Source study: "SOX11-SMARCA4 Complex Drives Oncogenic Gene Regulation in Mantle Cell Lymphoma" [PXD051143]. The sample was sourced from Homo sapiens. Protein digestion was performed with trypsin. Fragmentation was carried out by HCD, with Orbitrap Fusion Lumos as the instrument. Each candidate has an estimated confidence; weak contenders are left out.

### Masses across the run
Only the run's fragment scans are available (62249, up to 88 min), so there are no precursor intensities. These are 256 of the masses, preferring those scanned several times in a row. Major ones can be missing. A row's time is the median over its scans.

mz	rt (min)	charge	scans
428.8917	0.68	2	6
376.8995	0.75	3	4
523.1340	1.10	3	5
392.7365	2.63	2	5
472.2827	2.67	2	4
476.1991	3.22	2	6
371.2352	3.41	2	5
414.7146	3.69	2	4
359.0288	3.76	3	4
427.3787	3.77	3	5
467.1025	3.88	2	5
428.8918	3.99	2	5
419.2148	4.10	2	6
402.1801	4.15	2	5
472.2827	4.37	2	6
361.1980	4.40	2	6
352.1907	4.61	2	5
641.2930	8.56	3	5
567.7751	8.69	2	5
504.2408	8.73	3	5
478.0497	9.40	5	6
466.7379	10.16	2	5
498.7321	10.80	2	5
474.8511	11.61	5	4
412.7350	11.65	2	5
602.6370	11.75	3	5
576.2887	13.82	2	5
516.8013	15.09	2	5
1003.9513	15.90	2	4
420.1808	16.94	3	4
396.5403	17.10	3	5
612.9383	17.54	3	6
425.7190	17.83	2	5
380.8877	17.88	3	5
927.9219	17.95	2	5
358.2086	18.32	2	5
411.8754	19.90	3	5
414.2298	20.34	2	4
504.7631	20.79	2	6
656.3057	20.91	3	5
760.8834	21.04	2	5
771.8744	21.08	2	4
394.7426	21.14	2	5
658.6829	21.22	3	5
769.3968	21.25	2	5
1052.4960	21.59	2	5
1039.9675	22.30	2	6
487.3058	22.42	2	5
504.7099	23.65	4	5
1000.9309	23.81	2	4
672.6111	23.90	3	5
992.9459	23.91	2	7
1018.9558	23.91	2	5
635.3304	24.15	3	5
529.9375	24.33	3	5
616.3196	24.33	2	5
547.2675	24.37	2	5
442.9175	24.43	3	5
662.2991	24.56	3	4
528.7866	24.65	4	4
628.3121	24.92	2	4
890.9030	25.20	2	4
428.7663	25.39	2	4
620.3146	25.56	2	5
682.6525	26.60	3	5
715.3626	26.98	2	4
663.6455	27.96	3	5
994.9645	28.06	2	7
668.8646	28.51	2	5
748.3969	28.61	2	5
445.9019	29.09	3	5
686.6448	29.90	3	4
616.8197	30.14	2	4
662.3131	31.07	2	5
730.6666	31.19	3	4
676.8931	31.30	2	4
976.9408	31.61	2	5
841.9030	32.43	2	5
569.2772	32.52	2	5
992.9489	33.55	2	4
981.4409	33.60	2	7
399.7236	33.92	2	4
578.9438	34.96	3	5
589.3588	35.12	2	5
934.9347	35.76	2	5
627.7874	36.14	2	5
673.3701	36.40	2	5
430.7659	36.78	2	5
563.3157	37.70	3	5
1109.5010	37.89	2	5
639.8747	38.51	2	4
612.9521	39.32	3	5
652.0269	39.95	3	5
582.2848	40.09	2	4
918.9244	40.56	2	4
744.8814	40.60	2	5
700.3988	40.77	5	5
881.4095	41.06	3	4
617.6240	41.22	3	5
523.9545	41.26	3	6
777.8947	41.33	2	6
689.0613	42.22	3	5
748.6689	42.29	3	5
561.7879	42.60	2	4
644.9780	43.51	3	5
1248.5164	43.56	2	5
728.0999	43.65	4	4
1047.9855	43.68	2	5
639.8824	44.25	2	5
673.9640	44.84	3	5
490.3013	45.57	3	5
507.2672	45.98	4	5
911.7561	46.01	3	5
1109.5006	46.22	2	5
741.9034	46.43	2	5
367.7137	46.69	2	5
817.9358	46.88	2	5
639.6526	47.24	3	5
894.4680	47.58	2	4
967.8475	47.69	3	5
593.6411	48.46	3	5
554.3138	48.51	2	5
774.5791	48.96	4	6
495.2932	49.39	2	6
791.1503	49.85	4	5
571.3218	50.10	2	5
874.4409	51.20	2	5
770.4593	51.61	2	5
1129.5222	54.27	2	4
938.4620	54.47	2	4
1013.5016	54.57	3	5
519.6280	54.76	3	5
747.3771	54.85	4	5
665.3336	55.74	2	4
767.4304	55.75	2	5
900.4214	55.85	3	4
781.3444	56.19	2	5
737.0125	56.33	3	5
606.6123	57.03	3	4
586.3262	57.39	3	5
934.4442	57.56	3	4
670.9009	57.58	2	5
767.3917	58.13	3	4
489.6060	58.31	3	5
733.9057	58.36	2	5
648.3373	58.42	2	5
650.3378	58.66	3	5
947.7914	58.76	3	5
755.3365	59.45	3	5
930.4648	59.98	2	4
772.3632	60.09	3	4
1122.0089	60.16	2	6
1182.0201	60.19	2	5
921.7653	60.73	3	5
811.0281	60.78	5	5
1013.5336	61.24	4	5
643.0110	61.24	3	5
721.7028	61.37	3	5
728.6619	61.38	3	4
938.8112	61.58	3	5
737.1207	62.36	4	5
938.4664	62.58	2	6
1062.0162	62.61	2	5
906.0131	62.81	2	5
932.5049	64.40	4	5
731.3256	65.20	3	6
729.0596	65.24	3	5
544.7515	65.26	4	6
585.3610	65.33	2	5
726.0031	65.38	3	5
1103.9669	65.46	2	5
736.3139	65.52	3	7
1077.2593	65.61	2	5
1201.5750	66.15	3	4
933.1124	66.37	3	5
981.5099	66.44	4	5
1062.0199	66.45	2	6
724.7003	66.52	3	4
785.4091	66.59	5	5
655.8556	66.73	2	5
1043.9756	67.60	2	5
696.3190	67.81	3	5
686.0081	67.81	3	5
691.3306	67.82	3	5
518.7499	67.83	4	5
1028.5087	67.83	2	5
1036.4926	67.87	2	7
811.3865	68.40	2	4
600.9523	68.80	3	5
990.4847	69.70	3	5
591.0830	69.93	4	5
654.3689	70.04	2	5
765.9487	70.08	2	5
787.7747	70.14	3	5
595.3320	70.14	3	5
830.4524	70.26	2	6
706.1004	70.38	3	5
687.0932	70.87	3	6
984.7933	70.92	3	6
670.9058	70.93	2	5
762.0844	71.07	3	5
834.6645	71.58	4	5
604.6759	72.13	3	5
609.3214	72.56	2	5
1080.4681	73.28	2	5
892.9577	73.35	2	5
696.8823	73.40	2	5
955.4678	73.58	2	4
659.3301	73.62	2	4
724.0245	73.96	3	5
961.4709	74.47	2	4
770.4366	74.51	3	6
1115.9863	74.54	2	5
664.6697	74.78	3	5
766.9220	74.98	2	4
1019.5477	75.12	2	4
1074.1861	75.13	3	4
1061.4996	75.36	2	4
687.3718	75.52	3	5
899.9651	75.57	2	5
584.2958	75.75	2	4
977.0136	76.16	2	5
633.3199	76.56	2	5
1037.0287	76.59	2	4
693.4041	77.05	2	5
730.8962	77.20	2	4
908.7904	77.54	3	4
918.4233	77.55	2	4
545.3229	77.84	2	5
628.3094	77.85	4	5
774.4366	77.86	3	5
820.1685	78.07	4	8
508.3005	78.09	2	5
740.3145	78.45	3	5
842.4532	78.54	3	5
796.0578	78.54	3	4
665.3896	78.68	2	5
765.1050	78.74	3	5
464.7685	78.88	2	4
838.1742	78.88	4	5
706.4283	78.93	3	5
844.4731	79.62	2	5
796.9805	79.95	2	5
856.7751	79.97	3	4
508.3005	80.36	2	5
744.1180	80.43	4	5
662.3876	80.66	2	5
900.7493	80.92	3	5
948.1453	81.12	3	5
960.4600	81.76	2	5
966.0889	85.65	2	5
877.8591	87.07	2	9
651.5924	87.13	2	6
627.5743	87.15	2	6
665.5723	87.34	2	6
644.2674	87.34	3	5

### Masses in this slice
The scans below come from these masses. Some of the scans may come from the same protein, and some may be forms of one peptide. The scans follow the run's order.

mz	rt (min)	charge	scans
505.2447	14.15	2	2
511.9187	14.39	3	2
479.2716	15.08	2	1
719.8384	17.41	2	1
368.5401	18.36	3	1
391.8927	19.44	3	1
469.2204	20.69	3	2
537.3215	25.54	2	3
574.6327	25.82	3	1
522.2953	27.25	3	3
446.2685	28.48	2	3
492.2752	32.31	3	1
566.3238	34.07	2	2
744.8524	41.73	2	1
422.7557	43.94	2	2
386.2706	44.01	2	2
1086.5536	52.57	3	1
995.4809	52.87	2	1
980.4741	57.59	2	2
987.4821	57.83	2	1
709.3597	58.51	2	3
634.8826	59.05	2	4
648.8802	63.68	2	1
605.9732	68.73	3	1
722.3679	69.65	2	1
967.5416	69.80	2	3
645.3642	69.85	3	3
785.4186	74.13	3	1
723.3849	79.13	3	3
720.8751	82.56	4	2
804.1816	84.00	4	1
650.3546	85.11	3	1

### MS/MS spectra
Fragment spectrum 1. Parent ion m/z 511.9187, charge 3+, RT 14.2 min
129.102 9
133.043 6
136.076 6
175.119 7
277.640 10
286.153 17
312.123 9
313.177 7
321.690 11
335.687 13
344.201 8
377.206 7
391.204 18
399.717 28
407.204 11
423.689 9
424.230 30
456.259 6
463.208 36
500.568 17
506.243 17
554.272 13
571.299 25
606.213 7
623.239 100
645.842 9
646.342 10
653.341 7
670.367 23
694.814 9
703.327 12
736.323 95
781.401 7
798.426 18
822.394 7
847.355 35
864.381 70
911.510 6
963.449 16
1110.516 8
Annotation: 175.119 = y1, 463.208 = y3, 623.239 = y4, 312.123 = y4^2+, 736.323 = y5, 864.381 = y6, 963.449 = y7, 1110.516 = y8, 703.327 = y11^2+, 424.230 = b4, 571.299 = b5, 286.153 = b5^2+, 670.367 = b6, 335.687 = b6^2+, 798.426 = b7, 399.717 = b7^2+, 911.510 = b8, 456.259 = b8^2+, 606.213 = y4-NH3, 847.355 = y6-NH3, 694.814 = y11-NH3^2+, 407.204 = b4-NH3, 554.272 = b5-NH3, 277.640 = b5-NH3^2+, 653.341 = b6-NH3, 781.401 = b7-NH3, 391.204 = b7-NH3^2+, 506.243 = parent-NH3^3+, 133.043 = imm C(cam)
Likeliest peptide: KGTHFVQLC[+57.0215]C[+57.0215]QR
Assignment confidence: near certain
Source protein: Methylcrotonoyl-CoA carboxylase beta chain, mitochondrial (MCCC2, Q9HCC0)

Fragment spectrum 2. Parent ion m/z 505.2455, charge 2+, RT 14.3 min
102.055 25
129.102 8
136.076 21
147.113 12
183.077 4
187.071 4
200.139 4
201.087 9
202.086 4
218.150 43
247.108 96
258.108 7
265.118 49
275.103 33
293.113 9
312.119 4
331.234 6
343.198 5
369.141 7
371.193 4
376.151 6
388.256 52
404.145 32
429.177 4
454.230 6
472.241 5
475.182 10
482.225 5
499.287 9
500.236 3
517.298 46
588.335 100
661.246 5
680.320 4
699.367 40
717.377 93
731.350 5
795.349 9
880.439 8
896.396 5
Annotation: 147.113 = y1, 218.150 = y2, 331.234 = y3, 388.256 = y4, 517.298 = y5, 588.335 = y6, 717.377 = y7, 880.439 = y8, 293.113 = b2, 129.102 = y1-H2O, 200.139 = y2-H2O, 499.287 = y5-H2O, 699.367 = y7-H2O, 275.103 = b2-H2O, 404.145 = b3-H2O, 475.182 = b4-H2O, 661.246 = b6-H2O, 102.055 = a1, 265.118 = a2, 183.077 = internal EA-H2O, 187.071 = internal EG, 201.087 = internal EA, 258.108 = internal AEG, 371.193 = internal AEGI, 136.076 = imm Y
Likeliest peptide: EYEAEGIAK
Assignment confidence: near certain
Source protein: Methylcrotonoyl-CoA carboxylase beta chain, mitochondrial (MCCC2, Q9HCC0)

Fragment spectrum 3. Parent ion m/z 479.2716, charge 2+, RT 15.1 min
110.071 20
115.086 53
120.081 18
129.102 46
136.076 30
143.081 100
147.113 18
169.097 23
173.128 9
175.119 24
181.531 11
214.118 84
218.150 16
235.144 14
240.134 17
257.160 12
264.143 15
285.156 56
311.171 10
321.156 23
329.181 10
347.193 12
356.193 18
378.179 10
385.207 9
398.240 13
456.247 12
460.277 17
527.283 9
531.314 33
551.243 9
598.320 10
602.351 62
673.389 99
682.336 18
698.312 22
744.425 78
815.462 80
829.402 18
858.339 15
Annotation: 147.113 = y1, 218.150 = y2, 347.193 = y3, 460.277 = y4, 531.314 = y5, 602.351 = y6, 673.389 = y7, 744.425 = y8, 815.462 = y9, 143.081 = b2, 214.118 = b3, 285.156 = b4, 356.193 = b5, 129.102 = y1-H2O, 329.181 = y3-H2O, 115.086 = a2, 257.160 = a4, 385.207 = internal AALQ[+0.9840]
Likeliest peptide: AAAAAAALQ[+0.9840]AK
Assignment confidence: near certain
Source protein: Large ribosomal subunit protein uL4 (RPL4, P36578)

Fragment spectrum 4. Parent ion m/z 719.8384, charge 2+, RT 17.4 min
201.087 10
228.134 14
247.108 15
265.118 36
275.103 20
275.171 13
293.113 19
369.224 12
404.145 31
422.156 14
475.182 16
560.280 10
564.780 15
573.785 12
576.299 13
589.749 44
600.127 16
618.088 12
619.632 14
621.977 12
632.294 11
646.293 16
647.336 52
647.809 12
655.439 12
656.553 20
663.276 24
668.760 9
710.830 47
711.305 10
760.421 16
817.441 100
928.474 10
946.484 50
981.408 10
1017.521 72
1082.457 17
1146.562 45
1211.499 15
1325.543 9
Relative to scan 2, the neutral mass is about 429.19 Da heavier. Recurring here: that scan's b2. Shifted by that mass: that scan's y1 to 576.299 (y5 here), y2 to 647.336 (y6 here), y3 to 760.421 (y7 here), y4 to 817.441 (y8 here), y5 to 946.484 (y9 here).
Annotation: 275.171 = y3, 576.299 = y5, 647.336 = y6, 760.421 = y7, 817.441 = y8, 946.484 = y9, 1017.521 = y10, 1146.562 = y11, 573.785 = y11^2+, 293.113 = b2, 422.156 = b3, 928.474 = y9-H2O, 564.780 = y11-H2O^2+, 275.103 = b2-H2O, 404.145 = b3-H2O, 475.182 = b4-H2O, 265.118 = a2, 710.830 = parent-H2O^2+, 201.087 = internal EA
Likeliest peptide: EYEAEGIAK[+58.0055]DGAK
Assignment confidence: likely
Source protein: Methylcrotonoyl-CoA carboxylase beta chain, mitochondrial (MCCC2, Q9HCC0), if the peptide is right

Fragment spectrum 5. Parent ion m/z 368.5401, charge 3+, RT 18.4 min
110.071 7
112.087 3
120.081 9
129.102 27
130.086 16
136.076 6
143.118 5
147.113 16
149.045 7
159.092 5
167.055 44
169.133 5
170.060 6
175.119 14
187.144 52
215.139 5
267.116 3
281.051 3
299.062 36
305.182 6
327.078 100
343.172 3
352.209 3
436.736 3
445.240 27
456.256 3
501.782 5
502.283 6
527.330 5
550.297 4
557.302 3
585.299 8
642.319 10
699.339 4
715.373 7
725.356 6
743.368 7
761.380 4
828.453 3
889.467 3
Annotation: 147.113 = y1, 305.182 = y3, 352.209 = y6^2+, 889.467 = y8, 445.240 = y8^2+, 501.782 = y9^2+, 215.139 = b2, 557.302 = b5, 129.102 = y1-H2O, 130.086 = y1-NH3, 187.144 = a2, 343.172 = internal ADR, 456.256 = internal LADR, 112.087 = imm R-NH3, 502.283 = y9^2+ iso1
Likeliest peptide: TLADRLEGTK
Assignment confidence: near certain
Source protein: Ribosomal oxygenase 2 (RIOX2, Q8IUF8)

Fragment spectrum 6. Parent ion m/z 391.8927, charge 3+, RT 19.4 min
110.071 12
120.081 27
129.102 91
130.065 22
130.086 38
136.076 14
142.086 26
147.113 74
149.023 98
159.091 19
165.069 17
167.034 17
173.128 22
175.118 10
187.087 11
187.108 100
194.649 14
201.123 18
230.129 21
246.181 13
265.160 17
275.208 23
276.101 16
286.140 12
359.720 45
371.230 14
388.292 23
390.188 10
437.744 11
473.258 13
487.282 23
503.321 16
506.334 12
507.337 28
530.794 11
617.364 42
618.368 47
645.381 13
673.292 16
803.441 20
Annotation: 147.113 = y1, 275.208 = y2, 388.292 = y3, 194.649 = y3^2+, 503.321 = y4, 617.364 = y5, 803.441 = y6, 437.744 = y7^2+, 530.794 = y8^2+, 371.230 = b3, 129.102 = y1-H2O, 130.086 = y1-NH3, 142.086 = b2-NH3^2+, 159.091 = imm W
Likeliest peptide: LK[+58.0055]AWNDIKK
Assignment confidence: likely
Source protein: Large ribosomal subunit protein uL4 (RPL4, P36578), if the peptide is right

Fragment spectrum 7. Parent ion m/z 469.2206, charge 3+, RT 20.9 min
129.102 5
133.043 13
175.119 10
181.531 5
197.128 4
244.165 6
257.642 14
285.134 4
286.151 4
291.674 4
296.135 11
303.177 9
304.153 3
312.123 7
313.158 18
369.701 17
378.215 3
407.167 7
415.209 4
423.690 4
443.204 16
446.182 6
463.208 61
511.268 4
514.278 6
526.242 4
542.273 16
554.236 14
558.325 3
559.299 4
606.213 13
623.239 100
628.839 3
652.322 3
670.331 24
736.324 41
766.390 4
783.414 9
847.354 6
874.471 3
Compared with scan 1, this peptide measures about 128.09 Da lighter. The peaks in common include scan 1's y1, y3, y4, y4^2+ and y5. Moved by the same mass: that scan's b4 to 296.135 (b3 here), b5 to 443.204 (b4 here), b6 to 542.273 (b5 here), b7 to 670.331 (b6 here), b8 to 783.414 (b7 here).
Annotation: 175.119 = y1, 303.177 = y2, 463.208 = y3, 623.239 = y4, 312.123 = y4^2+, 736.324 = y5, 296.135 = b3, 443.204 = b4, 542.273 = b5, 670.331 = b6, 783.414 = b7, 286.151 = y2-NH3, 446.182 = y3-NH3, 606.213 = y4-NH3, 847.354 = y6-NH3, 652.322 = b6-H2O, 766.390 = b7-NH3, 415.209 = a4, 514.278 = a5, 285.134 = internal HF, 133.043 = imm C(cam)
Likeliest peptide: GTHFVQLC[+57.0215]C[+57.0215]QR
Assignment confidence: near certain
Source protein: Methylcrotonoyl-CoA carboxylase beta chain, mitochondrial (MCCC2, Q9HCC0)

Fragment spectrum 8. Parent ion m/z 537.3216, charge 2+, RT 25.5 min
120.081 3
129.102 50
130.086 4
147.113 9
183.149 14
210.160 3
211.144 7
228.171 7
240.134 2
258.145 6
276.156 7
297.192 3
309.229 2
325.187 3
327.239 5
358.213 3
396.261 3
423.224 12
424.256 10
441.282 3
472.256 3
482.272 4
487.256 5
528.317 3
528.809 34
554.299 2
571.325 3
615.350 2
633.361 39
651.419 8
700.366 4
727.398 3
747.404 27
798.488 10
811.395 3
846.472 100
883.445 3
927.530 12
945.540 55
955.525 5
Annotation: 147.113 = y1, 276.156 = y2, 423.224 = y3, 633.361 = y5, 747.404 = y6, 846.472 = y7, 945.540 = y8, 228.171 = b2, 327.239 = b3, 441.282 = b4, 651.419 = b6, 798.488 = b7, 927.530 = b8, 129.102 = y1-H2O, 130.086 = y1-NH3, 258.145 = y2-H2O, 615.350 = y5-H2O, 210.160 = b2-H2O, 211.144 = b2-NH3, 309.229 = b3-H2O, 424.256 = b4-NH3, 528.317 = parent-H2O^2+, 528.809 = parent-NH3^2+, 325.187 = internal NPL, 358.213 = internal PLF, 472.256 = internal NPLF, 487.256 = internal PLFE, 120.081 = imm F
Likeliest peptide: KVVNPLFEK
Assignment confidence: near certain
Source protein: Large ribosomal subunit protein eL8 (RPL7A, P62424)

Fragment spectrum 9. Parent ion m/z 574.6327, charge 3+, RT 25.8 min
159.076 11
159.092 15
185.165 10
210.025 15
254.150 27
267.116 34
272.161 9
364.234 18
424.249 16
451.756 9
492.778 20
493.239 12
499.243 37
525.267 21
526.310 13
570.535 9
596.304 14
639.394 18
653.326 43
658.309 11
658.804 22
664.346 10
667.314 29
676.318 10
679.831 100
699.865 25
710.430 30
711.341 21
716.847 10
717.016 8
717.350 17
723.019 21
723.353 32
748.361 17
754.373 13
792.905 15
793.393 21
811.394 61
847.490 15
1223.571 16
Annotation: 526.310 = y4, 639.394 = y5, 710.430 = y6, 847.490 = y7, 424.249 = y7^2+, 492.778 = y8^2+, 664.346 = y11^2+, 699.865 = y12^2+, 792.905 = y13^2+, 667.314 = b11^2+, 658.309 = b11-H2O^2+, 364.234 = internal LHL, 159.092 = imm W
Likeliest peptide: HWALDDHHALHLTR
Assignment confidence: very likely
Source protein: Methylcrotonoyl-CoA carboxylase beta chain, mitochondrial (MCCC2, Q9HCC0)

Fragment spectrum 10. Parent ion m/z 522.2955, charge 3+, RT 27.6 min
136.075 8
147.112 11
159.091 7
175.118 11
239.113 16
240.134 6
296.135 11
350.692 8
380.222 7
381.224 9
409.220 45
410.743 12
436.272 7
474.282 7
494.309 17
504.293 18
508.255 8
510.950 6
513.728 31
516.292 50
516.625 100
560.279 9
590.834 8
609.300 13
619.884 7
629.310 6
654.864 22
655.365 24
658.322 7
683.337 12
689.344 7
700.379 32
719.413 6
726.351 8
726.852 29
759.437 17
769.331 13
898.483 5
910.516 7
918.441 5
Annotation: 175.118 = y1, 474.282 = y3, 700.379 = y5, 350.692 = y5^2+, 910.516 = y7, 590.834 = y9^2+, 654.864 = y10^2+, 655.365 = b5, 240.134 = b2-NH3, 516.292 = parent-H2O^3+, 516.625 = parent-NH3^3+, 159.091 = imm W
Likeliest peptide: QKQNRPIPQ[+0.9840]WIR
Assignment confidence: near certain
Source protein: Putative ribosomal protein eL39-like 5 (RPL39P5, Q59GN2) (or a close relative)

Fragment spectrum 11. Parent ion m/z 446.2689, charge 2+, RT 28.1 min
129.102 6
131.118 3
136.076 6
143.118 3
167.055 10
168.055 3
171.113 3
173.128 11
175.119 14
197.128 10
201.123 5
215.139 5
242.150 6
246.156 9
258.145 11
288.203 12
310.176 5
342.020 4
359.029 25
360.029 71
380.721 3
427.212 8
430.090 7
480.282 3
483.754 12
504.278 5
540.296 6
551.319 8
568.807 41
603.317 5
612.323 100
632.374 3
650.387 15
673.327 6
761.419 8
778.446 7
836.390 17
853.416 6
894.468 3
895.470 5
Annotation: 310.176 = y2, 480.282 = y4, 551.319 = y5, 650.387 = y6, 778.446 = y7, 242.150 = b2, 129.102 = y1-H2O, 761.419 = y7-NH3, 136.076 = imm Y
Likeliest peptide: IQVAGIYK
Assignment confidence: very likely
Source protein: Breast cancer metastasis-suppressor 1 (BRMS1, Q9HCU9)

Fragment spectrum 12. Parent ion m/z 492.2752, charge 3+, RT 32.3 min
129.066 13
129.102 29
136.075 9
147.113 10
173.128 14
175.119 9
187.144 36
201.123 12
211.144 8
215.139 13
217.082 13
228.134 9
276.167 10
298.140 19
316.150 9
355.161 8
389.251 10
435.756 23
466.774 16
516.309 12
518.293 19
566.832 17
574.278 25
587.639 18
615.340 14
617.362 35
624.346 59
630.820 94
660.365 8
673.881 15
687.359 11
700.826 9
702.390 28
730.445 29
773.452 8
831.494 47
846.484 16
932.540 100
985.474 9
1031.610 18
Annotation: 147.113 = y1, 389.251 = y3, 518.293 = y4, 617.362 = y5, 730.445 = y6, 831.494 = y7, 932.540 = y8, 466.774 = y8^2+, 1031.610 = y9, 516.309 = y9^2+, 566.832 = y10^2+, 624.346 = y11^2+, 673.881 = y12^2+, 702.390 = y13^2+, 129.066 = b2, 228.134 = b3, 129.102 = y1-H2O, 615.340 = y11-H2O^2+, 173.128 = internal TV-CO, 187.144 = internal TL-CO, 201.123 = internal TV, 215.139 = internal TL, 217.082 = internal N[+0.9840]T, 298.140 = internal VN[+0.9840]T-H2O, 316.150 = internal VN[+0.9840]T
Likeliest peptide: AGVN[+0.9840]TVTTLVENKK
Assignment confidence: near certain
Source protein: Large ribosomal subunit protein eL8 (RPL7A, P62424)

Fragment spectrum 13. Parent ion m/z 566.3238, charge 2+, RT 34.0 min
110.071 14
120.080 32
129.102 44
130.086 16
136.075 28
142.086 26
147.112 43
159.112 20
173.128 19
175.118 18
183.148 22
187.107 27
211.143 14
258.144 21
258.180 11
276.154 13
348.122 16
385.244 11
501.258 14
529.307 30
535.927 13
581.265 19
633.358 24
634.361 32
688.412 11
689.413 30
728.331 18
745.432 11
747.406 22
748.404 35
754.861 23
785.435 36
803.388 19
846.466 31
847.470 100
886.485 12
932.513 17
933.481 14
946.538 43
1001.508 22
Relative to scan 8, this peptide measures about 58.00 Da heavier. The peaks in common include scan 8's y1, y2, y5, y6 and y7. Moved by the same mass: that scan's b3 to 385.244.
Annotation: 147.112 = y1, 276.154 = y2, 633.358 = y5, 747.406 = y6, 846.466 = y7, 385.244 = b3, 129.102 = y1-H2O, 130.086 = y1-NH3, 258.144 = y2-H2O, 159.112 = a1, 258.180 = a2, 120.080 = imm F
Likeliest peptide: K[+58.0055]VVNPLFEK
Assignment confidence: likely
Source protein: Large ribosomal subunit protein eL8 (RPL7A, P62424), if the peptide is right

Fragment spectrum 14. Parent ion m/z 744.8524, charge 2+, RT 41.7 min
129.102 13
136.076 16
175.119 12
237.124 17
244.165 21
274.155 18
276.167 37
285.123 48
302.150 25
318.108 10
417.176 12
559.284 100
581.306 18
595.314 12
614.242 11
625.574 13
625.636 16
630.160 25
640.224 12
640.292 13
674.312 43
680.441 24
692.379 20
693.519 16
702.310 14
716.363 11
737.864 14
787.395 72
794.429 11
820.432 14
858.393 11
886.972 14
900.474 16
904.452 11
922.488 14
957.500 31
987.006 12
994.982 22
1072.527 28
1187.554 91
Annotation: 175.119 = y1, 276.167 = y2, 559.284 = y5, 674.312 = y6, 787.395 = y7, 900.474 = y8, 957.500 = y9, 1072.527 = y10, 1187.554 = y11, 302.150 = b2, 417.176 = b3, 702.310 = b6, 274.155 = a2, 318.108 = internal W[+15.9949]D
Likeliest peptide: VW[+15.9949]DDGIIDPADTR
Assignment confidence: likely
Source protein: Methylcrotonoyl-CoA carboxylase beta chain, mitochondrial (MCCC2, Q9HCC0), if the peptide is right

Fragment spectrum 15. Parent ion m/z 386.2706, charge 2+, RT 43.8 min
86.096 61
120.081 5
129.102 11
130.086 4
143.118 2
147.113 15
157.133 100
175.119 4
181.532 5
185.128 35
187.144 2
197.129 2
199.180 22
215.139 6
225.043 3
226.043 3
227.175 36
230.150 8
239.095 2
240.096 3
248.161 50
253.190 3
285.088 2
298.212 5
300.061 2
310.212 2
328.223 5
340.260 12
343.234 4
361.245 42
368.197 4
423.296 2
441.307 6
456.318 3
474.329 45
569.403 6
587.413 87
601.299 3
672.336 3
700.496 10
Annotation: 147.113 = y1, 248.161 = y2, 361.245 = y3, 474.329 = y4, 587.413 = y5, 700.496 = y6, 185.128 = b2, 298.212 = b3, 129.102 = y1-H2O, 130.086 = y1-NH3, 230.150 = y2-H2O, 343.234 = y3-H2O, 456.318 = y4-H2O, 569.403 = y5-H2O, 157.133 = a2, 187.144 = internal LT-CO, 197.129 = internal LT-H2O, 199.180 = internal LL-CO, 215.139 = internal LT, 227.175 = internal LL, 310.212 = internal LLT-H2O, 328.223 = internal LLT, 340.260 = internal LLL, 441.307 = internal LLLT, 86.096 = imm L/I
Likeliest peptide: ALLLLTK
Assignment confidence: toss-up
Lower-ranked matches: AILILTK [toss-up]
Leucine and isoleucine cannot be told apart here.
Source protein: Transcription factor ETV6 (ETV6, P41212) (or a close relative)

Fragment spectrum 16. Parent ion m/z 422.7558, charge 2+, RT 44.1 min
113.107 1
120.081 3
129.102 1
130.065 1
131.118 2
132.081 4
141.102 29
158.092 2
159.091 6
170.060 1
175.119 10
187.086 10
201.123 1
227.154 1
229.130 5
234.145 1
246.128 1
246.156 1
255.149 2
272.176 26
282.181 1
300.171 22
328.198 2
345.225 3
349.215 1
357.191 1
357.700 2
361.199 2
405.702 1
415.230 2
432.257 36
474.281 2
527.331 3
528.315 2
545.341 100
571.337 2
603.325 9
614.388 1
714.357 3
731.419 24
Annotation: 175.119 = y1, 246.156 = y2, 345.225 = y3, 432.257 = y4, 545.341 = y5, 731.419 = y6, 300.171 = b2, 158.092 = y1-NH3, 229.130 = y2-NH3, 328.198 = y3-NH3, 415.230 = y4-NH3, 527.331 = y5-H2O, 528.315 = y5-NH3, 357.700 = y6-NH3^2+, 272.176 = a2, 201.123 = internal IS, 159.091 = imm W
Likeliest peptide: LWISVAR
Assignment confidence: near certain
Source protein: 116 kDa U5 small nuclear ribonucleoprotein component (EFTUD2, Q15029)

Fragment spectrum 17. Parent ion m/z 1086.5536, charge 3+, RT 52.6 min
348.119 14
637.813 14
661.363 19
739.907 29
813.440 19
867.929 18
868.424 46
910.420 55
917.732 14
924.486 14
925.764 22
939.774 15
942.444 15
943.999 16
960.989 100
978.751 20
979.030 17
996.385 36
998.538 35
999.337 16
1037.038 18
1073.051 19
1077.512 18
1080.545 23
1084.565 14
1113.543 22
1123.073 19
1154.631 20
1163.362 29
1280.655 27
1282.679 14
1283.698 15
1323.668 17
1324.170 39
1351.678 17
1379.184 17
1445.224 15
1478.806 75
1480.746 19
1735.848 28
Annotation: no assignments
Likeliest peptide: not identified

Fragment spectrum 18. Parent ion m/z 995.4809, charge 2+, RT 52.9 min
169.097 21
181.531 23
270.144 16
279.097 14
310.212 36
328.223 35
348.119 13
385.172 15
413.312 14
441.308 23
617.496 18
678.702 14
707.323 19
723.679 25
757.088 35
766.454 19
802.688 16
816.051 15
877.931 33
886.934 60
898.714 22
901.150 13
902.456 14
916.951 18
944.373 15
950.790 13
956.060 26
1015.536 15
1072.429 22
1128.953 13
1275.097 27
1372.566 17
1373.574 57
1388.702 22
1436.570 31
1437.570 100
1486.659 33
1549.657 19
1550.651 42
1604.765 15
Annotation: 944.373 = y8, 1072.429 = y10, 1436.570 = y14, 1549.657 = y15, 328.223 = b3, 441.308 = b4, 1372.566 = y14-CH4SO, 310.212 = b3-H2O, 413.312 = a4
Likeliest peptide: ITLIIGGSYGAGNYGM[+15.9949]C[+71.0371]GR
Assignment confidence: long shot
Source protein: Methylcrotonoyl-CoA carboxylase beta chain, mitochondrial (MCCC2, Q9HCC0), if the peptide is right

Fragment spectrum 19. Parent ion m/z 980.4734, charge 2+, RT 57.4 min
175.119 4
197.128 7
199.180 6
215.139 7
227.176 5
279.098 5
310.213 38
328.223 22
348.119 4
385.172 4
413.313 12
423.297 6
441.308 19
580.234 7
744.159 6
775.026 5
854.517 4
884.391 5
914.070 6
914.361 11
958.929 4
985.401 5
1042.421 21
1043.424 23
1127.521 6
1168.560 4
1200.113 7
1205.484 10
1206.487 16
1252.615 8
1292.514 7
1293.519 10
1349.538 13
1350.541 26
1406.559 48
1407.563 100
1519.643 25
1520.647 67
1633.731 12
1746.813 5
Annotation: 175.119 = y1, 580.234 = y5, 914.361 = y8, 985.401 = y9, 1042.421 = y10, 1205.484 = y11, 1292.514 = y12, 1349.538 = y13, 1406.559 = y14, 1519.643 = y15, 215.139 = b2, 328.223 = b3, 441.308 = b4, 197.128 = b2-H2O, 310.213 = b3-H2O, 423.297 = b4-H2O, 413.313 = a4, 199.180 = internal LI-CO, 227.176 = internal LI, 1043.424 = y10 iso1, 1293.519 = y12 iso1
Likeliest peptide: ITLIIGGSYGAGNYGMC[+57.0215]GR
Assignment confidence: near certain
Source protein: Methylcrotonoyl-CoA carboxylase beta chain, mitochondrial (MCCC2, Q9HCC0)

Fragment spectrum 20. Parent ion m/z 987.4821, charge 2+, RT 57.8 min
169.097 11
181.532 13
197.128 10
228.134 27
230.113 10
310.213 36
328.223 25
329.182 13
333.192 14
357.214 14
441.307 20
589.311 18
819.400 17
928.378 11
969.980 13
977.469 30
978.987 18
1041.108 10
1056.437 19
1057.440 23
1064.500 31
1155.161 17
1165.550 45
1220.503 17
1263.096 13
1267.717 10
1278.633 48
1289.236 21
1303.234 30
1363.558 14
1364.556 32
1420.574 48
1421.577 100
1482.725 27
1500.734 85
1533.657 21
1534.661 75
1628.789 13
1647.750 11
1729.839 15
Annotation: 928.378 = y8, 1056.437 = y10, 1363.558 = y13, 1420.574 = y14, 1533.657 = y15, 328.223 = b3, 441.307 = b4, 197.128 = b2-H2O, 310.213 = b3-H2O, 228.134 = internal IGG, 1057.440 = y10 iso1
Likeliest peptide: ITLIIGGSYGAGNYGMC[+71.0371]GR
Assignment confidence: long shot
Source protein: Methylcrotonoyl-CoA carboxylase beta chain, mitochondrial (MCCC2, Q9HCC0), if the peptide is right

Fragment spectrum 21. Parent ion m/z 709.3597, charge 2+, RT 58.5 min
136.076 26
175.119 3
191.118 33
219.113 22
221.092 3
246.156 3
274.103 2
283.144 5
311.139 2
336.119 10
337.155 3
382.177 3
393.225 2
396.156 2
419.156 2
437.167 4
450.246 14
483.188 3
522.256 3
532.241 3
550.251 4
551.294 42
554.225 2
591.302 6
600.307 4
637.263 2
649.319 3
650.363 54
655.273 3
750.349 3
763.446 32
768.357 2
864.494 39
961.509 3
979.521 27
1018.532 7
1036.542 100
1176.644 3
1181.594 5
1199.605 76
Annotation: 175.119 = y1, 246.156 = y2, 393.225 = y3, 450.246 = y4, 551.294 = y5, 650.363 = y6, 763.446 = y7, 864.494 = y8, 979.521 = y9, 1036.542 = y10, 1199.605 = y11, 600.307 = y11^2+, 219.113 = b2, 382.177 = b3, 554.225 = b5, 655.273 = b6, 768.357 = b7, 961.509 = y9-H2O, 1018.532 = y10-H2O, 1181.594 = y11-H2O, 591.302 = y11-H2O^2+, 637.263 = b6-H2O, 750.349 = b7-H2O, 191.118 = a2, 221.092 = internal YG, 274.103 = internal GDT, 283.144 = internal FY-CO, 311.139 = internal FY, 336.119 = internal YGD, 437.167 = internal YGDT, 483.188 = internal FYGD, 136.076 = imm Y
Likeliest peptide: AFYGDTLVTGFAR
Assignment confidence: near certain
Source protein: Methylcrotonoyl-CoA carboxylase beta chain, mitochondrial (MCCC2, Q9HCC0)

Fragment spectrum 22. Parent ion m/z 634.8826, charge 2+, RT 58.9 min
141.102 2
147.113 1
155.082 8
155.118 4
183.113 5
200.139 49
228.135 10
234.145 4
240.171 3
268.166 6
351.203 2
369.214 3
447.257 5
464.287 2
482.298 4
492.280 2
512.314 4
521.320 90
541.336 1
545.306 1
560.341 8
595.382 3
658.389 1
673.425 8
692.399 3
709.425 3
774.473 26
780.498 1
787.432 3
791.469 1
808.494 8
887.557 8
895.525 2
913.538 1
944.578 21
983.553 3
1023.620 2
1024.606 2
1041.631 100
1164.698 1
Annotation: 147.113 = y1, 234.145 = y2, 447.257 = y4, 560.341 = y5, 673.425 = y6, 774.473 = y7, 887.557 = y8, 944.578 = y9, 1041.631 = y10, 521.320 = y10^2+, 228.135 = b2, 709.425 = b7, 1023.620 = y10-H2O, 1024.606 = y10-NH3, 512.314 = y10-H2O^2+, 692.399 = b7-NH3, 200.139 = a2, 155.082 = internal PG, 268.166 = internal IPG, 369.214 = internal PGIT, 482.298 = internal PGITL, 595.382 = internal PGITLL
Likeliest peptide: NIPGITLLNVSK
Assignment confidence: near certain
Source protein: Large ribosomal subunit protein uL4 (RPL4, P36578)
Further peaks fit a co-eluting peptide: GLDPVEILQER [z=2] - 545.306 = y4, 658.389 = y5, 787.432 = y6, 983.553 = y8

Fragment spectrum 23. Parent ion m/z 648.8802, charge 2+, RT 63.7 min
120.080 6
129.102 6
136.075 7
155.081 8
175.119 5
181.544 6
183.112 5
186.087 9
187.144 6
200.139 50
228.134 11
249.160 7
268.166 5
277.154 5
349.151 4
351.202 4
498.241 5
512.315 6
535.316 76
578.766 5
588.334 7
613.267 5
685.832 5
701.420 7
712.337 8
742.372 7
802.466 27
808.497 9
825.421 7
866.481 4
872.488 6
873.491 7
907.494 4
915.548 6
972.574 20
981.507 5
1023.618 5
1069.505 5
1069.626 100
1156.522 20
Against scan 22, the neutral mass is about 28.00 Da heavier. The peaks in common include scan 22's b2. Shifted by that mass: that scan's y5 to 588.334, y6 to 701.420, y7 to 802.466, y8 to 915.548, y9 to 972.574.
Annotation: 588.334 = y5, 701.420 = y6, 802.466 = y7, 915.548 = y8, 972.574 = y9, 1069.626 = y10, 535.316 = y10^2+, 228.134 = b2, 129.102 = y1-H2O, 200.139 = a2, 155.081 = internal PG, 268.166 = internal IPG
Likeliest peptide: NIPGITLLNVS[+27.9949]K
Assignment confidence: very likely
Source protein: Large ribosomal subunit protein uL4 (RPL4, P36578)

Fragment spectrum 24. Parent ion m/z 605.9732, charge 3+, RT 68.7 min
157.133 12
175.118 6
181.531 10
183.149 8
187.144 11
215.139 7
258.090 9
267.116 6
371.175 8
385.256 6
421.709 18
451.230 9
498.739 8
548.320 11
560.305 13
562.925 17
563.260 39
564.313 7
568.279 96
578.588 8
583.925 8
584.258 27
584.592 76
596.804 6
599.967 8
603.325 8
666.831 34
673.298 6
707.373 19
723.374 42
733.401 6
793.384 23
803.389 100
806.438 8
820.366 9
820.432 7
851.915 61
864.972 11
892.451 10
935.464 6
Annotation: 175.118 = y1, 385.256 = y3, 548.320 = y4, 733.401 = y7, 820.432 = y8, 666.831 = y12^2+, 723.374 = y13^2+, 803.389 = y14^2+, 851.915 = y15^2+, 568.279 = y15^3+, 371.175 = b3, 183.149 = a2, 599.967 = parent-H2O^3+
Likeliest peptide: LPC[+57.0215]IYLVDSGGAYLPR with a sodium ion in place of a proton (+21.982 Da) (unlocalised)
Assignment confidence: very likely
Source protein: Methylcrotonoyl-CoA carboxylase beta chain, mitochondrial (MCCC2, Q9HCC0)

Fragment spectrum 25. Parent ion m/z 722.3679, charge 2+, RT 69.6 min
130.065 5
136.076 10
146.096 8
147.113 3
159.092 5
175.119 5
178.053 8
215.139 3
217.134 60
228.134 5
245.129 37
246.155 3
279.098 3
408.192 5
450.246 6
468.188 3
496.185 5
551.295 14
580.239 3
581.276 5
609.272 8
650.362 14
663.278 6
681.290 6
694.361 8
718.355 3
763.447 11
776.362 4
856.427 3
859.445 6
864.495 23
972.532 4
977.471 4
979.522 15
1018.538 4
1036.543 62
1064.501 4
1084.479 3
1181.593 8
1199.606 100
Compared with scan 21, the neutral mass is about 26.02 Da heavier. The peaks in common include scan 21's y4, y5, y6, y7, y8, y9, y10 and y11. Moved by the same mass: scan 21's b2 to 245.129, b3 to 408.192, b5 to 580.239, b6 to 681.290.
Annotation: 175.119 = y1, 246.155 = y2, 450.246 = y4, 551.295 = y5, 650.362 = y6, 763.447 = y7, 864.495 = y8, 979.522 = y9, 1036.543 = y10, 1199.606 = y11, 245.129 = b2, 408.192 = b3, 580.239 = b5, 681.290 = b6, 1018.538 = y10-H2O, 1181.593 = y11-H2O, 663.278 = b6-H2O, 776.362 = b7-H2O, 217.134 = a2, 215.139 = internal TL, 136.076 = imm Y
Likeliest peptide: [+26.0157]-AFYGDTLVTGFAR
Assignment confidence: likely
Source protein: Methylcrotonoyl-CoA carboxylase beta chain, mitochondrial (MCCC2, Q9HCC0), if the peptide is right

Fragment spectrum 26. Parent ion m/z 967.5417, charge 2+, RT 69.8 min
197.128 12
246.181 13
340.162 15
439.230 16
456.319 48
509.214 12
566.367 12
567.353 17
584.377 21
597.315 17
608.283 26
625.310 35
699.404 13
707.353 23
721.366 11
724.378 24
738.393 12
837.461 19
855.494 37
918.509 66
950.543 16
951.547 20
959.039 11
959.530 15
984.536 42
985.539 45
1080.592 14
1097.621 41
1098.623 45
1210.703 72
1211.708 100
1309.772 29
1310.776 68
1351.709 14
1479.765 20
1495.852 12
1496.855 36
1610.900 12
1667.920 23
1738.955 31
Annotation: 246.181 = y2, 456.319 = y4, 584.377 = y5, 699.404 = y6, 855.494 = y8, 984.536 = y9, 1097.621 = y10, 1210.703 = y11, 1309.772 = y12, 1495.852 = y13, 197.128 = b2, 439.230 = b5, 625.310 = b6, 724.378 = b7, 837.461 = b8, 950.543 = b9, 567.353 = y5-NH3, 1080.592 = y10-NH3, 608.283 = b6-NH3, 707.353 = b7-NH3, 597.315 = a6, 340.162 = internal PAGN, 985.539 = y9 iso1, 1098.623 = y10 iso1, 1211.708 = y11 iso1
Likeliest peptide: VPAGNWVLIEGVDQPIVK
Assignment confidence: near certain
Source protein: 116 kDa U5 small nuclear ribonucleoprotein component (EFTUD2, Q15029)

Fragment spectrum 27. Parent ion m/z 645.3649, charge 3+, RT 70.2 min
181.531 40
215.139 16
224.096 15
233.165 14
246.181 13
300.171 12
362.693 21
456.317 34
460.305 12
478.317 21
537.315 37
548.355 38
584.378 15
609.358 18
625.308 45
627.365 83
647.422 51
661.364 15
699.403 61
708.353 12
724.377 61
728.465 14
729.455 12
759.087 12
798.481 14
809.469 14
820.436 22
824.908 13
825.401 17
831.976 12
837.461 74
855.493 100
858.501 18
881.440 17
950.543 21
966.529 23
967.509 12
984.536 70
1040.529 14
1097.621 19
Same neutral mass as scan 26, in a different charge state and at about the same time. Recurring here: that scan's b9, y2, y4, y5, y6, y8, y9 and y10.
Annotation: 246.181 = y2, 456.317 = y4, 584.378 = y5, 699.403 = y6, 855.493 = y8, 984.536 = y9, 1097.621 = y10, 625.308 = b6, 724.377 = b7, 837.461 = b8, 950.543 = b9, 966.529 = y9-H2O, 967.509 = y9-NH3, 820.436 = b8-NH3, 809.469 = a8
Likeliest peptide: VPAGNWVLIEGVDQPIVK
Assignment confidence: near certain
Source protein: 116 kDa U5 small nuclear ribonucleoprotein component (EFTUD2, Q15029)

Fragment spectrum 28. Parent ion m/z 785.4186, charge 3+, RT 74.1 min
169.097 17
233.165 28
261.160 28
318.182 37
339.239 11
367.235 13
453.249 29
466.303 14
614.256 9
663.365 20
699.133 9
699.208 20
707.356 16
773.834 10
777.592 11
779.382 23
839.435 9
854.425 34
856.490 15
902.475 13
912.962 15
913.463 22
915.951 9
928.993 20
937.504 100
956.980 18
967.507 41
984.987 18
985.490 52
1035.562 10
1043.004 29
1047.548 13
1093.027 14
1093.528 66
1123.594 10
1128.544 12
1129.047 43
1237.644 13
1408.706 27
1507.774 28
Annotation: 707.356 = y6, 854.425 = y7, 967.507 = y8, 1123.594 = y10, 1237.644 = y11, 1408.706 = y13, 1507.774 = y14, 839.435 = y16^2+, 937.504 = y18^2+, 1047.548 = y20^2+, 261.160 = b2, 318.182 = b3, 928.993 = y18-NH3^2+, 233.165 = a2, 367.235 = internal PVGI, 466.303 = internal PVGIV
Likeliest peptide: IFGYPVGIVGNNGVLFSESAK[+58.0055]K
Assignment confidence: likely
Source protein: Methylcrotonoyl-CoA carboxylase beta chain, mitochondrial (MCCC2, Q9HCC0), if the peptide is right

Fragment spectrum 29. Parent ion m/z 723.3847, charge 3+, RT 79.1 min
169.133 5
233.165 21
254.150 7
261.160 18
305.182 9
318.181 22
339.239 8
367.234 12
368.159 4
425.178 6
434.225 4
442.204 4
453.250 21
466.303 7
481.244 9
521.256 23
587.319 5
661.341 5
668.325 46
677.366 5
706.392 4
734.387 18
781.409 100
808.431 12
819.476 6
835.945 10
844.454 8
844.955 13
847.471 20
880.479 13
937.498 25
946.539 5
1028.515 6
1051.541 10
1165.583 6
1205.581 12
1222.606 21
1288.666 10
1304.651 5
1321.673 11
Annotation: 305.182 = y3, 434.225 = y4, 521.256 = y5, 668.325 = y6, 781.409 = y7, 880.479 = y8, 937.498 = y9, 1051.541 = y10, 1165.583 = y11, 1222.606 = y12, 1321.673 = y13, 661.341 = y13^2+, 844.454 = y17^2+, 261.160 = b2, 318.181 = b3, 481.244 = b4, 677.366 = b6, 734.387 = b7, 847.471 = b8, 946.539 = b9, 1288.666 = b13, 1205.581 = y12-NH3, 1304.651 = y13-NH3, 835.945 = y17-NH3^2+, 233.165 = a2, 453.250 = a4, 706.392 = a7, 819.476 = a8, 254.150 = internal PVG, 367.234 = internal PVGI, 368.159 = internal FGY, 466.303 = internal PVGIV, 844.955 = y17^2+ iso1
Likeliest peptide: IFGYPVGIVGNNGVLFSESAK
Assignment confidence: near certain
Source protein: Methylcrotonoyl-CoA carboxylase beta chain, mitochondrial (MCCC2, Q9HCC0)

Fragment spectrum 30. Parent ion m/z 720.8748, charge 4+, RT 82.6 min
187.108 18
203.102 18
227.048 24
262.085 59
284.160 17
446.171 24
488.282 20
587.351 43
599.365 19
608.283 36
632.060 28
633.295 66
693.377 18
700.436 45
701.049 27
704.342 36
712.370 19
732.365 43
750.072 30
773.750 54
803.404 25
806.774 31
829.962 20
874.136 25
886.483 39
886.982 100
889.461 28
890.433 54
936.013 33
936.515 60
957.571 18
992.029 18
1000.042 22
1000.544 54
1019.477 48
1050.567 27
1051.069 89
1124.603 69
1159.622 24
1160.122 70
Annotation: 488.282 = y4, 587.351 = y5, 700.436 = y6, 957.571 = y8, 886.483 = y16^2+, 936.013 = y17^2+, 1000.042 = y18^2+, 1050.567 = y19^2+, 1159.622 = y21^2+, 262.085 = b2, 446.171 = b4-H2O, 936.515 = y17^2+ iso1
Likeliest peptide: TC[+57.0215]TTVAFTQVNSEDKGALAK[+58.0055]LVEAIR
Assignment confidence: long shot
Source protein: Large ribosomal subunit protein eL8 (RPL7A, P62424), if the peptide is right

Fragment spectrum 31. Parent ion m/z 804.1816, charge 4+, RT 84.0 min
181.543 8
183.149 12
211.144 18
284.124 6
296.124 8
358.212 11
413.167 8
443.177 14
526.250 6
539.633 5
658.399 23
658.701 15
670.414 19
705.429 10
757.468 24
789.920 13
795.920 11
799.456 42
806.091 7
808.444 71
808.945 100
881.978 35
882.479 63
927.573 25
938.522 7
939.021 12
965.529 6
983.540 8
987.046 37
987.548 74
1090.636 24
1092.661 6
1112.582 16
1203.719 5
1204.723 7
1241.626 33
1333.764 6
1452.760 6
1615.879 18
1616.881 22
Annotation: 658.399 = y6, 757.468 = y7, 927.573 = y9, 1090.636 = y10, 1203.719 = y11, 1615.879 = y15, 808.444 = y15^2+, 881.978 = y16^2+, 938.522 = y17^2+, 987.046 = y18^2+, 670.414 = b6, 799.456 = b7, 983.540 = b9, 1112.582 = b10, 1241.626 = b11, 965.529 = b9-H2O, 183.149 = internal PL-CO, 211.144 = internal PL, 284.124 = internal PAD, 358.212 = internal PLF, 413.167 = internal PADE, 443.177 = internal EPSE, 526.250 = internal PADEL, 808.945 = y15^2+ iso1, 882.479 = y16^2+ iso1, 939.021 = y17^2+ iso1, 987.548 = y18^2+ iso1, 1204.723 = y11 iso1, 1616.881 = y15 iso1
Likeliest peptide: KLDVTIEPSEEPLFPADELYGIVGANLKR
Assignment confidence: very likely
Source protein: Methylcrotonoyl-CoA carboxylase beta chain, mitochondrial (MCCC2, Q9HCC0)

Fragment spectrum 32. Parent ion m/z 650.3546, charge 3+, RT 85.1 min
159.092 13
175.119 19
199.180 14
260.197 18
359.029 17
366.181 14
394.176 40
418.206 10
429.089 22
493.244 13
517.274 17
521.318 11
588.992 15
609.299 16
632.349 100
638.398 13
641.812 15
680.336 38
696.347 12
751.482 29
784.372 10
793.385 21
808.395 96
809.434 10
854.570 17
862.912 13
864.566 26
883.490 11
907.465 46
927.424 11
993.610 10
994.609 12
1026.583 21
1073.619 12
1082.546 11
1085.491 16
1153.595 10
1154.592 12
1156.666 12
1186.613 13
Annotation: 260.197 = y2, 638.398 = y5, 751.482 = y6, 864.566 = y7, 993.610 = y8, 1156.666 = y9, 588.992 = y15^3+, 793.385 = b8, 1085.491 = b10, 994.609 = y8 iso1
Likeliest peptide: SPHSGDVLYELLQHILK
Assignment confidence: very likely
Source protein: Transcription factor ETV6 (ETV6, P41212)

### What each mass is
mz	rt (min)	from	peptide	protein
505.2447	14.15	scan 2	EYEAEGIAK	MCCC2
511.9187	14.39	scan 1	KGTHFVQLC[+57.0215]C[+57.0215]QR	MCCC2
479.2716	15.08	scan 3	AAAAAAALQ[+0.9840]AK	RPL4
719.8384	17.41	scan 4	EYEAEGIAK[+58.0055]DGAK (uncertain)	MCCC2, if the peptide is right
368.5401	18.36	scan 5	TLADRLEGTK	RIOX2
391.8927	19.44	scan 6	LK[+58.0055]AWNDIKK (uncertain)	RPL4, if the peptide is right
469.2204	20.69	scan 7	GTHFVQLC[+57.0215]C[+57.0215]QR	MCCC2
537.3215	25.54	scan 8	KVVNPLFEK	RPL7A
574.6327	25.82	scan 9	HWALDDHHALHLTR	MCCC2
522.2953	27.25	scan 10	QKQNRPIPQ[+0.9840]WIR	RPL39P5 (or a close relative)
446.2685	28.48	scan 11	IQVAGIYK	BRMS1
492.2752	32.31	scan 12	AGVN[+0.9840]TVTTLVENKK	RPL7A
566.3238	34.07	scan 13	K[+58.0055]VVNPLFEK (uncertain)	RPL7A, if the peptide is right
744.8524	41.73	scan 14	VW[+15.9949]DDGIIDPADTR (uncertain)	MCCC2, if the peptide is right
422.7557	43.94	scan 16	LWISVAR	EFTUD2
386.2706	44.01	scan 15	ALLLLTK (I or L uncertain)	ETV6 (or a close relative)
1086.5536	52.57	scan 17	unassigned	-
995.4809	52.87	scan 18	ITLIIGGSYGAGNYGM[+15.9949]C[+71.0371]GR (only a guess)	MCCC2, if the peptide is right
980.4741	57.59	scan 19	ITLIIGGSYGAGNYGMC[+57.0215]GR	MCCC2
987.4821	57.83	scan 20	ITLIIGGSYGAGNYGMC[+71.0371]GR (only a guess)	MCCC2, if the peptide is right
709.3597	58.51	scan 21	AFYGDTLVTGFAR	MCCC2
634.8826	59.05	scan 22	NIPGITLLNVSK	RPL4
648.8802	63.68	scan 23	NIPGITLLNVS[+27.9949]K	RPL4
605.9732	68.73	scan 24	LPC[+57.0215]IYLVDSGGAYLPR, carrying a sodium ion in place of a proton (+21.982 Da) at an undetermined site	MCCC2
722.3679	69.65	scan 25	[+26.0157]-AFYGDTLVTGFAR (uncertain)	MCCC2, if the peptide is right
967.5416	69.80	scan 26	VPAGNWVLIEGVDQPIVK	EFTUD2
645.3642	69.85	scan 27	VPAGNWVLIEGVDQPIVK	EFTUD2
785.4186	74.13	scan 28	IFGYPVGIVGNNGVLFSESAK[+58.0055]K (uncertain)	MCCC2, if the peptide is right
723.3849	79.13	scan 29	IFGYPVGIVGNNGVLFSESAK	MCCC2
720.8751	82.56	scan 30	TC[+57.0215]TTVAFTQVNSEDKGALAK[+58.0055]LVEAIR (only a guess)	RPL7A, if the peptide is right
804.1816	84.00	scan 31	KLDVTIEPSEEPLFPADELYGIVGANLKR	MCCC2
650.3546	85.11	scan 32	SPHSGDVLYELLQHILK	ETV6

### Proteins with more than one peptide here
- Scans 1, 2, 7, 9, 19, 21, 24, 29 and 31: 9 peptides of Methylcrotonoyl-CoA carboxylase beta chain, mitochondrial (MCCC2, Q9HCC0). These scans cover residues 165-180, 275-288, 299-327, 349-394, 412-420 and 437-455 of its 563 residues. Scans 4, 14, 18, 20, 25 and 28 may belong here too.
- Scans 3, 22 and 23: 2 peptides of Large ribosomal subunit protein uL4 (RPL4, P36578). These scans cover residues 223-234 and 354-364 of its 427 residues. Scan 6 may belong here too.
- Scans 8 and 12: 2 peptides of Large ribosomal subunit protein eL8 (RPL7A, P62424). These scans cover residues 26-34 and 138-151 of its 266 residues. Scans 13 and 30 may belong here too.
- Scans 15 and 32: 2 peptides of Transcription factor ETV6 (ETV6, P41212). These scans cover residues 93-99 and 106-122 of its 452 residues. 1 of the peptides could also come from a close relative.
- Scans 16, 26 and 27: 2 peptides of 116 kDa U5 small nuclear ribonucleoprotein component (EFTUD2, Q15029). These scans cover residues 530-536 and 544-561 of its 972 residues.